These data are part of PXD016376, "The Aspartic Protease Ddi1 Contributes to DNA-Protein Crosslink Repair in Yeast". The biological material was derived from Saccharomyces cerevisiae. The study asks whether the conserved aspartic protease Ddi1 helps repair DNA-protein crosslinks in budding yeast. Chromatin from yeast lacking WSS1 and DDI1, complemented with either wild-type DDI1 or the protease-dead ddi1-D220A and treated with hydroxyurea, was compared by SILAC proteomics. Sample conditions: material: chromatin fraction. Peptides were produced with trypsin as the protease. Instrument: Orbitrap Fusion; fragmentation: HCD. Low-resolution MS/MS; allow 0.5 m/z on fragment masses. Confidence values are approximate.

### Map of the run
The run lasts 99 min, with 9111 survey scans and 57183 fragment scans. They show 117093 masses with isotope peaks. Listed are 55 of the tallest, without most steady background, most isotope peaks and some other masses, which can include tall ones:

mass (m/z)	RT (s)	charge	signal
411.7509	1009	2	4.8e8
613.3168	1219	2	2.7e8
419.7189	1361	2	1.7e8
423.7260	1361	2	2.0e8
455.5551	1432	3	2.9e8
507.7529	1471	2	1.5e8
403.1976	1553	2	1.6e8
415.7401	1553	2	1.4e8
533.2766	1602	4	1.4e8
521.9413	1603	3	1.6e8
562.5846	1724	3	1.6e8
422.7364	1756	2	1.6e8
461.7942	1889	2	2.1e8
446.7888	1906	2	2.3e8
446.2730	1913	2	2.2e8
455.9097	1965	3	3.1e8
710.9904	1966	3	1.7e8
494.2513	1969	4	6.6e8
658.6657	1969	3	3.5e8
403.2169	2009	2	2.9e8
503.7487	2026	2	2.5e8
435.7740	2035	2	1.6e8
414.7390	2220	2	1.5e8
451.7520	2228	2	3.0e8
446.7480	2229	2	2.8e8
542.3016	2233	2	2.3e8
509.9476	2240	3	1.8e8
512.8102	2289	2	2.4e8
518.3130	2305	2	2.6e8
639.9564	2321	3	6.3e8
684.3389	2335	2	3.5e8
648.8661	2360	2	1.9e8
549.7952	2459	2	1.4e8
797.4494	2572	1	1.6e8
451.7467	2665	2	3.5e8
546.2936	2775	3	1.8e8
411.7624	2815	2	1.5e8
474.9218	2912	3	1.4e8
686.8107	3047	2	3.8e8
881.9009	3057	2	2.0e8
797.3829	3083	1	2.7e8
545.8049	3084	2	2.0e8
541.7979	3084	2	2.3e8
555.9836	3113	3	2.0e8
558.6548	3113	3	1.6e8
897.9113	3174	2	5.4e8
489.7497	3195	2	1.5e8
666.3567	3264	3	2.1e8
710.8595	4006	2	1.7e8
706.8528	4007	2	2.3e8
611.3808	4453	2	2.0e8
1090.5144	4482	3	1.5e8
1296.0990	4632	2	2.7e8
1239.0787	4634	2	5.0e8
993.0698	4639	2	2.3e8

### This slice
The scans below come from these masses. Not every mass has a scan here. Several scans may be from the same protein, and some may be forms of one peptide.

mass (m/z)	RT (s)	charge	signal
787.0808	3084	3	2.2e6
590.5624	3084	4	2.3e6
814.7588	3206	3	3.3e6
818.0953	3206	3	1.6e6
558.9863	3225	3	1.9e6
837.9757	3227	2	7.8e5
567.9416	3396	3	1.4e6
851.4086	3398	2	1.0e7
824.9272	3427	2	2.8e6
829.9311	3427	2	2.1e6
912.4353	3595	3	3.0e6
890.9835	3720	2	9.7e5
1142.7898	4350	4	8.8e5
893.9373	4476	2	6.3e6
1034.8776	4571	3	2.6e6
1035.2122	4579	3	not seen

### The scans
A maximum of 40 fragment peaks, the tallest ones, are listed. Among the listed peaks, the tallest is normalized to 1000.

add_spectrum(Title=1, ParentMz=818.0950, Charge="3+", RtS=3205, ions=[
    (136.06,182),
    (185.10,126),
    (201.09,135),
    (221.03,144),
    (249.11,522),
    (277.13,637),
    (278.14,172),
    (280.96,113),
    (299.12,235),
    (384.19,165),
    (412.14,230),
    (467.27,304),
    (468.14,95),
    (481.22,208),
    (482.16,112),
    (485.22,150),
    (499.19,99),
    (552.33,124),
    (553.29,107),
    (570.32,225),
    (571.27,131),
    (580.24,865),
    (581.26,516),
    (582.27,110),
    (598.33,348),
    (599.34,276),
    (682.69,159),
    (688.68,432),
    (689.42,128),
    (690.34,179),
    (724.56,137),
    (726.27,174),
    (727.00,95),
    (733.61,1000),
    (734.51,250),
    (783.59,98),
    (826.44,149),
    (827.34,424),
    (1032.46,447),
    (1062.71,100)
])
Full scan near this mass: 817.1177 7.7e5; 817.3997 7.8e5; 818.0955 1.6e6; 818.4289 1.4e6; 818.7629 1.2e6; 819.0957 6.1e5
Interpretation: YLLPSNISVPTINNVHTSESTR(+10) - fairly high
Protein: Transposon Ty1-DR6 Gag-Pol polyprotein (TY1B-DR6, P0C2I3) (or a close relative)
What each peak is: 136.06 is immonium Y, 185.10 is y1, 249.11 is a2, 277.13 is b2, 485.22 is y4-NH3, 688.68 is y19(3+), 690.34 is y6, 724.56 is y13-H2O(2+), 726.27 is y20(3+), 733.61 is y13(2+), 826.44 is y15(2+), 827.34 is y7, 1032.46 is y19(2+)

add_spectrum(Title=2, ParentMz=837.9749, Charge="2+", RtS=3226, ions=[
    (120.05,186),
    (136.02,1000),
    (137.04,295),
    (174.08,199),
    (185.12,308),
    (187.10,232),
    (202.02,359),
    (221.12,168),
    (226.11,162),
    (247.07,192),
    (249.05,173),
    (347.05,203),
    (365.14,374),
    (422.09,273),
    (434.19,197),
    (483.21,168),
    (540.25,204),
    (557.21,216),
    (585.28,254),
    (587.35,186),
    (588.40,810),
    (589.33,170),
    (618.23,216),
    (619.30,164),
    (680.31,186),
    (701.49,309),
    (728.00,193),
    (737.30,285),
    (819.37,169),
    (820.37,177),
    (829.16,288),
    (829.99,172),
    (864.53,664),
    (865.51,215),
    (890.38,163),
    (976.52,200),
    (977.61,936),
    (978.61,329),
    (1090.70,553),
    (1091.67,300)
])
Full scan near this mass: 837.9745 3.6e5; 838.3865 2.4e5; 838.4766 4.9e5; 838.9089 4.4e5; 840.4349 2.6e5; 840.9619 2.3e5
Interpretation: NSYGYIIYLPSLK(+8)K(+8) - high
Protein: Transposon Ty1-DR6 Gag-Pol polyprotein (TY1B-DR6, P0C2I3) (or a close relative)
What each peak is: 136.02 is immonium Y, 174.08 is a2, 185.12 is b2-NH3, 202.02 is b2, 347.05 is b3-H2O, 365.14 is b3, 422.09 is b4, 557.21 is a5, 585.28 is b5, 588.40 is y5, 589.33 is y5 isotope, 680.31 is b6-H2O, 701.49 is y6, 829.16 is p-H2O(2+), 864.53 is y7, 865.51 is y7 isotope, 977.61 is y8, 978.61 is y8 isotope, 1090.70 is y9, 1091.67 is y9 isotope

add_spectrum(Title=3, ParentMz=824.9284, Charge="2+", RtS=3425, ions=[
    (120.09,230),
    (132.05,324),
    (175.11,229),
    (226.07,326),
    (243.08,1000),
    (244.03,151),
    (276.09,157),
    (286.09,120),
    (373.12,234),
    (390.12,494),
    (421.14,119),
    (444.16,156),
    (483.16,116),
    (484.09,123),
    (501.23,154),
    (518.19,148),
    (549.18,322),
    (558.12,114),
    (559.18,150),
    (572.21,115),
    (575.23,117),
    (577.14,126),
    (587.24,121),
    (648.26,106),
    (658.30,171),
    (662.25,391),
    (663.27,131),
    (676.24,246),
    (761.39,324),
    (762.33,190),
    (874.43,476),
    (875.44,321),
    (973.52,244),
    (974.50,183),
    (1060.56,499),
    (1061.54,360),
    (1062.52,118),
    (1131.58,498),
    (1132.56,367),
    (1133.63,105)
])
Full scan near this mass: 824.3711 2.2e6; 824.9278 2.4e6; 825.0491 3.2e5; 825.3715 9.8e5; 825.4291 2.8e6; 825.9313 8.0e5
Interpretation: NQFQASVLVIQMDR - high
Protein: Transposon Ty1-DR6 Gag-Pol polyprotein (TY1B-DR6, P0C2I3) (or a close relative)
What each peak is: 120.09 is immonium F, 175.11 is y1, 226.07 is b2-NH3, 243.08 is b2, 373.12 is b3-NH3, 390.12 is b3, 421.14 is y3, 501.23 is b4-NH3, 518.19 is b4, 549.18 is y4, 572.21 is b5-NH3, 648.26 is a6, 658.30 is b6-H2O, 662.25 is y5, 663.27 is y5 isotope, 676.24 is b6, 761.39 is y6, 762.33 is y6 isotope, 874.43 is y7, 875.44 is y7 isotope, 973.52 is y8, 974.50 is y8 isotope, 1060.56 is y9, 1061.54 is y9 isotope, 1131.58 is y10, 1132.56 is y10 isotope

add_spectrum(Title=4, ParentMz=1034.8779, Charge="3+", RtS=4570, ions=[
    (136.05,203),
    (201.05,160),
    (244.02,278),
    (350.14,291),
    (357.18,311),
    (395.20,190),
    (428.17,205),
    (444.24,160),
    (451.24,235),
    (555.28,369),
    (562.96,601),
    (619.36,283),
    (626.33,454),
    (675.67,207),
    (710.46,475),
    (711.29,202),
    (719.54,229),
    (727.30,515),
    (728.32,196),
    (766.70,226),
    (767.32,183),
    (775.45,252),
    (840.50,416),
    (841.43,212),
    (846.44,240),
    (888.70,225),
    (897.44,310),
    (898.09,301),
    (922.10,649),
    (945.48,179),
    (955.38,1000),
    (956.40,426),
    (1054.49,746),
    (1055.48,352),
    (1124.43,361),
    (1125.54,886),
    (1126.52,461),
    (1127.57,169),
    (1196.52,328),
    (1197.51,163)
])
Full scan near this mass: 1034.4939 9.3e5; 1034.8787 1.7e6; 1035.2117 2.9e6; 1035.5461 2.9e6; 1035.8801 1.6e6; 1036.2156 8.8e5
Interpretation: VLHTPNIAYDLLSLNELAAVDITAC(cam)FTK - high
Protein: Transposon Ty1-DR6 Gag-Pol polyprotein (TY1B-DR6, P0C2I3) (or a close relative)
What each peak is: 136.05 is immonium Y, 350.14 is b3, 395.20 is y3, 451.24 is b4, 555.28 is y4, 562.96 is b10(2+), 619.36 is b11(2+), 626.33 is y5, 719.54 is b13(2+), 727.30 is y6, 728.32 is y6 isotope, 775.45 is b7, 840.50 is y7, 841.43 is y7 isotope, 846.44 is b8, 888.70 is b16-H2O(2+), 897.44 is b16(2+), 945.48 is b17-NH3(2+) or b17-H2O(2+), 955.38 is y8, 956.40 is y8 isotope, 1054.49 is y9, 1055.48 is y9 isotope, 1124.43 is b10, 1125.54 is y10, 1126.52 is y10 isotope, 1196.52 is y11, 1197.51 is y11 isotope

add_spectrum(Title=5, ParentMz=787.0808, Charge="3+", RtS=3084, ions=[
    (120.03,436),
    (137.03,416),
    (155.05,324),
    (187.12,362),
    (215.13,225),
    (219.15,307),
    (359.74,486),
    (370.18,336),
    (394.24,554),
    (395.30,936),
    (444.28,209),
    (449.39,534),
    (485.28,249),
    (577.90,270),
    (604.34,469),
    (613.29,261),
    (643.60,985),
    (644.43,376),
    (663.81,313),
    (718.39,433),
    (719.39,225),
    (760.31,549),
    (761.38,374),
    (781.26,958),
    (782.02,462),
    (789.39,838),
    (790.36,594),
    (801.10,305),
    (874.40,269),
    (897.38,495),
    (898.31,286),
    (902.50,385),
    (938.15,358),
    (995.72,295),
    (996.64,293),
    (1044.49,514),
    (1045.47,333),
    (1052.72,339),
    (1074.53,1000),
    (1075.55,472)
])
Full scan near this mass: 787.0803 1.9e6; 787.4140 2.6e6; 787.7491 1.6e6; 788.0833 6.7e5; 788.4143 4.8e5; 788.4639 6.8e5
Interpretation: R(+10)NIPINAIGDLQFHFQDNTK(+8) - high
Protein: Transposon Ty1-DR6 Gag-Pol polyprotein (TY1B-DR6, P0C2I3) (or a close relative)
What each peak is: 120.03 is immonium F, 137.03 is y1-H2O, 155.05 is y1, 359.74 is b6(2+), 370.18 is y3, 394.24 is b3, 395.30 is b7(2+), 449.39 is y7(2+), 485.28 is y4, 604.34 is b5, 613.29 is y5, 643.60 is y10(2+), 718.39 is b6, 719.39 is b6 isotope, 760.31 is y6, 781.26 is p-H2O(3+), 789.39 is b7, 874.40 is b15(2+), 897.38 is y7, 898.31 is y7 isotope, 902.50 is b8, 938.15 is b16(2+), 995.72 is b17(2+), 1044.49 is y8, 1045.47 is y8 isotope, 1052.72 is b18(2+), 1074.53 is b10, 1075.55 is b10 isotope

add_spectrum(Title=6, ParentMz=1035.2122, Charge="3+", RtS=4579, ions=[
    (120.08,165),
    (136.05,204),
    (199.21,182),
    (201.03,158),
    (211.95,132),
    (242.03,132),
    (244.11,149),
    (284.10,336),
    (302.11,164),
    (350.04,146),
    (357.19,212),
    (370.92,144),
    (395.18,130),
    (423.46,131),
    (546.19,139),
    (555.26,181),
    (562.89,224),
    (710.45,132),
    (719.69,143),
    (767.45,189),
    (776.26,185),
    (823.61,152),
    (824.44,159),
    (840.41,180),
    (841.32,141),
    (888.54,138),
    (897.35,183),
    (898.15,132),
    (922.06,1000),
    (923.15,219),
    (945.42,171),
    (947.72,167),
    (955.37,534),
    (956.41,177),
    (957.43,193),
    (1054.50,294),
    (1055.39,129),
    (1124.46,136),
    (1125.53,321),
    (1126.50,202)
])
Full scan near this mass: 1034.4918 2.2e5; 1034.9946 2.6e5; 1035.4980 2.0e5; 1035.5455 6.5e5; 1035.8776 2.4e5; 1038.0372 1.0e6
Interpretation: VLHTPNIAYDLLSLNELAAVDITAC(cam)FTK picked at isotope +1 - fairly high
Protein: Transposon Ty1-DR6 Gag-Pol polyprotein (TY1B-DR6, P0C2I3) (or a close relative)
What each peak is: 120.08 is immonium F, 136.05 is immonium Y, 395.18 is y3, 555.26 is y4, 562.89 is b10(2+), 719.69 is b13(2+) or y13(2+), 840.41 is y7, 888.54 is b16-H2O(2+), 897.35 is b16(2+), 955.37 is y8, 956.41 is y8 isotope, 1054.50 is y9, 1055.39 is y9 isotope, 1124.46 is b10, 1125.53 is y10, 1126.50 is y10 isotope

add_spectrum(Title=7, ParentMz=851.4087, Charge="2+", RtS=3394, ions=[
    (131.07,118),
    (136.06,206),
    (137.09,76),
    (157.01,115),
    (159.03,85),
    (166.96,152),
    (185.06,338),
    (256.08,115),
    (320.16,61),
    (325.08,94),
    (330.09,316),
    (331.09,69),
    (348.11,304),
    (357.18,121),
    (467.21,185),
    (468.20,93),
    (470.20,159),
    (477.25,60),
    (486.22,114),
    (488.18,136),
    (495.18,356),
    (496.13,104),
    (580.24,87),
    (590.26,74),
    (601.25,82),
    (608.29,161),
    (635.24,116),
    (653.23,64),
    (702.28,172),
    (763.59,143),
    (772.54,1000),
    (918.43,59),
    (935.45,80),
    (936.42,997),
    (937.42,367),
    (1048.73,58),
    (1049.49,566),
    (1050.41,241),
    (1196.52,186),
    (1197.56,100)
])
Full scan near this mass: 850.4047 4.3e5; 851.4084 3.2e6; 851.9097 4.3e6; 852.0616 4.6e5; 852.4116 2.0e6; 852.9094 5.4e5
Interpretation: SAPSYFISFTDETTK(+8) - high
Protein: Transposon Ty1-DR6 Gag-Pol polyprotein (TY1B-DR6, P0C2I3) (or a close relative)
What each peak is: 131.07 is a2, 136.06 is immonium Y, 159.03 is b2, 256.08 is b3 or y2, 325.08 is b4-H2O, 357.18 is y3, 486.22 is y4, 488.18 is b5-H2O, 601.25 is y5, 635.24 is b6-H2O, 653.23 is b6, 702.28 is y6, 772.54 is y13(2+), 918.43 is y8-H2O, 936.42 is y8, 937.42 is y8 isotope, 1049.49 is y9, 1050.41 is y9 isotope, 1196.52 is y10, 1197.56 is y10 isotope

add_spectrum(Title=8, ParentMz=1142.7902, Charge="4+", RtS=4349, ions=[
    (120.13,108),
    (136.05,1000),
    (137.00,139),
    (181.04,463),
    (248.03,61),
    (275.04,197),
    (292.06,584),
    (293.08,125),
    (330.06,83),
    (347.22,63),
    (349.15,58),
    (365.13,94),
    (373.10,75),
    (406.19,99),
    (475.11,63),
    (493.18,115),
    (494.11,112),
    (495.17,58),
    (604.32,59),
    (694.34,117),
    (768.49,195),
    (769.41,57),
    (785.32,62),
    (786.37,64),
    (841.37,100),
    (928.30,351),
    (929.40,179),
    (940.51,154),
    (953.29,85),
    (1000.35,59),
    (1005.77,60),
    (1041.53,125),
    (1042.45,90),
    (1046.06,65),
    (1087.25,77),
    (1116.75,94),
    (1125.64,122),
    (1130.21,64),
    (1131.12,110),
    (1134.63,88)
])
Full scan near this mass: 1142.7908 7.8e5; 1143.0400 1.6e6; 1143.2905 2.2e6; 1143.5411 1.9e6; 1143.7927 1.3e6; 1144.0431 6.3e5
Interpretation: YQNSYEPFQYLHTDIFGPVHNLPNSAPSYFISFTDETTK - fairly high
Protein: Transposon Ty1-DR6 Gag-Pol polyprotein (TY1B-DR6, P0C2I3) (or a close relative)
What each peak is: 120.13 is immonium F, 136.05 is immonium Y, 248.03 is y2, 275.04 is b2-NH3, 292.06 is b2, 349.15 is y3, 406.19 is b3, 475.11 is b4-H2O, 493.18 is b4, 694.34 is y6, 768.49 is y13(2+), 785.32 is b6, 841.37 is y7, 928.30 is y8 or y25(3+), 1041.53 is y9, 1042.45 is y9 isotope, 1046.06 is y28(3+)

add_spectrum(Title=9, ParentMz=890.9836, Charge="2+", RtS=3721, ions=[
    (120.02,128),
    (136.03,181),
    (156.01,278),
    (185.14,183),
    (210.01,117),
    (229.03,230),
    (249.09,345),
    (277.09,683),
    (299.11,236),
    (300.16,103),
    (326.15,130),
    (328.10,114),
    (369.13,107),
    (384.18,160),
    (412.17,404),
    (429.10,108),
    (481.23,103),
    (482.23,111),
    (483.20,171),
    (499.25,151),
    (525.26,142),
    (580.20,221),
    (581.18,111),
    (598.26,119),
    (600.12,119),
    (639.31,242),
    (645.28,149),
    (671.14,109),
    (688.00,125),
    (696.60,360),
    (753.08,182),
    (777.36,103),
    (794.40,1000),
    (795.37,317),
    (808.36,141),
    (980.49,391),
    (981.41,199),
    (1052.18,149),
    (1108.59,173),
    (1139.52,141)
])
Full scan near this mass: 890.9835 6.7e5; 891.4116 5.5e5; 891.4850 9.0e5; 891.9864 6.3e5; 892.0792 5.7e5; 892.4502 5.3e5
Against scan 1, the neutral mass is about 671.31 Da lighter. The peaks in common include scan 1's b2. Moved by the same mass, divided by the ion's charge: scan 1's y7 to 156.01 (y1 here), y19(2+) to 696.60 (y13(2+) here).
Interpretation: YLLPSNISVPTINNVH - high
Protein: Transposon Ty1-DR6 Gag-Pol polyprotein (TY1B-DR6, P0C2I3) (or a close relative)
What each peak is: 156.01 is y1, 249.09 is a2, 277.09 is b2, 369.13 is y3, 483.20 is y4, 696.60 is y13(2+), 753.08 is y14(2+), 777.36 is y7-NH3, 794.40 is y7, 795.37 is y7 isotope, 980.49 is y9, 981.41 is y9 isotope

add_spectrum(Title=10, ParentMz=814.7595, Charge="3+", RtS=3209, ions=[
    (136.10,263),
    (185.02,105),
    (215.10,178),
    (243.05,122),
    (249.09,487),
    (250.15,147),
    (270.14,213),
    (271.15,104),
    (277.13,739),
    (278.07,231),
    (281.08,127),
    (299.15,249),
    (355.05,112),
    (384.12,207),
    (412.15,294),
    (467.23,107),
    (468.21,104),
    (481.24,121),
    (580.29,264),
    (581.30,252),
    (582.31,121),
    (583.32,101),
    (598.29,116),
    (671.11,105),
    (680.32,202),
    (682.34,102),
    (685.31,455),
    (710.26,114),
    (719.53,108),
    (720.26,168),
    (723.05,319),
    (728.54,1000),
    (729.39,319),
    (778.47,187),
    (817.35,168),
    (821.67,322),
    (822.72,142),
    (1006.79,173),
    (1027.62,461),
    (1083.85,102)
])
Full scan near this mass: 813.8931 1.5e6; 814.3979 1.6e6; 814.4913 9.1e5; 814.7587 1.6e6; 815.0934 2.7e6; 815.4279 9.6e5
Relative to scan 1, this peptide measures about 10.01 Da lighter. Shared peaks include scan 1's b2. Shifted by that mass, divided by the ion's charge: scan 1's y6 to 680.32, y7 to 817.35, y13(2+) to 728.54, y15(2+) to 821.67, y19(3+) to 685.31.
Interpretation: YLLPSNISVPTINNVHTSESTR - fairly high
Protein: Transposon Ty1-DR6 Gag-Pol polyprotein (TY1B-DR6, P0C2I3) (or a close relative)
What each peak is: 136.10 is immonium Y, 249.09 is a2, 277.13 is b2, 680.32 is y6, 685.31 is y19(3+), 719.53 is y13-H2O(2+), 723.05 is y20(3+), 728.54 is y13(2+), 817.35 is y7, 821.67 is y15(2+), 1083.85 is y20(2+) or b20(2+)

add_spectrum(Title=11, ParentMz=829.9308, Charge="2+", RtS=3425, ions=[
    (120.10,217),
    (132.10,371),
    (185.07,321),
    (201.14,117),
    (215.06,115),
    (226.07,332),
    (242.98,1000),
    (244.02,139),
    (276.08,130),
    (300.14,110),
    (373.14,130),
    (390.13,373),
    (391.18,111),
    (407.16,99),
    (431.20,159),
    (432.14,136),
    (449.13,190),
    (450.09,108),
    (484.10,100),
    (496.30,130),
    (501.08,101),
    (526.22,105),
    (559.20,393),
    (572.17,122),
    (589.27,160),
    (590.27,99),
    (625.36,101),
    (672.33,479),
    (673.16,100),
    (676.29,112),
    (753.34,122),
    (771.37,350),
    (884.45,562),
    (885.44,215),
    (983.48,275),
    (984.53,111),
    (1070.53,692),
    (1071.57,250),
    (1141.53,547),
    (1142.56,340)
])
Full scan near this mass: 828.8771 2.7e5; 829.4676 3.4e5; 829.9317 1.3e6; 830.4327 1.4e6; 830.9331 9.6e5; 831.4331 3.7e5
Compared with scan 3, the neutral mass is about 10.00 Da heavier. The peaks in common include that scan's b2, b3 and b6. Moved by the same mass: that scan's y1 to 185.07, y3 to 431.20, y4 to 559.20, y5 to 672.33, y6 to 771.37.
Interpretation: NQFQASVLVIQMDR(+10) - high
Protein: Transposon Ty1-DR6 Gag-Pol polyprotein (TY1B-DR6, P0C2I3) (or a close relative)
What each peak is: 120.10 is immonium F, 185.07 is y1, 215.06 is a2, 226.07 is b2-NH3, 242.98 is b2, 300.14 is y2, 373.14 is b3-NH3, 390.13 is b3, 391.18 is b3 isotope, 431.20 is y3, 501.08 is b4-NH3, 559.20 is y4, 572.17 is b5-NH3, 589.27 is b5, 672.33 is y5, 673.16 is y5 isotope, 676.29 is b6, 753.34 is y6-H2O, 771.37 is y6, 884.45 is y7, 885.44 is y7 isotope, 983.48 is y8, 984.53 is y8 isotope, 1070.53 is y9, 1071.57 is y9 isotope, 1141.53 is y10, 1142.56 is y10 isotope

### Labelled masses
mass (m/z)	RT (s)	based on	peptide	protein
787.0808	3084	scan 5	R(+10)NIPINAIGDLQFHFQDNTK(+8)	TY1B-DR6 (or a close relative)
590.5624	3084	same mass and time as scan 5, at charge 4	R(+10)NIPINAIGDLQFHFQDNTK(+8)	TY1B-DR6 (or a close relative)
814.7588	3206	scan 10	YLLPSNISVPTINNVHTSESTR	TY1B-DR6 (or a close relative)
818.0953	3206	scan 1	YLLPSNISVPTINNVHTSESTR(+10)	TY1B-DR6 (or a close relative)
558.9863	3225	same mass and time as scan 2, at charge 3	NSYGYIIYLPSLK(+8)K(+8)	TY1B-DR6 (or a close relative)
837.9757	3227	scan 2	NSYGYIIYLPSLK(+8)K(+8)	TY1B-DR6 (or a close relative)
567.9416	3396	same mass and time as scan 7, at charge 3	SAPSYFISFTDETTK(+8)	TY1B-DR6 (or a close relative)
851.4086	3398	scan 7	SAPSYFISFTDETTK(+8)	TY1B-DR6 (or a close relative)
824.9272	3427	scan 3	NQFQASVLVIQMDR	TY1B-DR6 (or a close relative)
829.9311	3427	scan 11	NQFQASVLVIQMDR(+10)	TY1B-DR6 (or a close relative)
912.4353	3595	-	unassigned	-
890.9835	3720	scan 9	YLLPSNISVPTINNVH	TY1B-DR6 (or a close relative)
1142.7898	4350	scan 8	YQNSYEPFQYLHTDIFGPVHNLPNSAPSYFISFTDETTK	TY1B-DR6 (or a close relative)
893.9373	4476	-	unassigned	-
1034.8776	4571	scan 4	VLHTPNIAYDLLSLNELAAVDITAC(cam)FTK	TY1B-DR6 (or a close relative)
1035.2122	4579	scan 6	VLHTPNIAYDLLSLNELAAVDITAC(cam)FTK picked at isotope +1	TY1B-DR6 (or a close relative)

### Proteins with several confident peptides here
- Scans 1, 2, 3, 4, 5, 6, 7, 8, 9, 10 and 11: 8 peptides of Transposon Ty1-DR6 Gag-Pol polyprotein (TY1B-DR6, P0C2I3). These scans cover residues 492-511, 516-543, 570-591, 658-696, 724-737 and 866-879 of its 1755 residues. Each could also come from a close relative.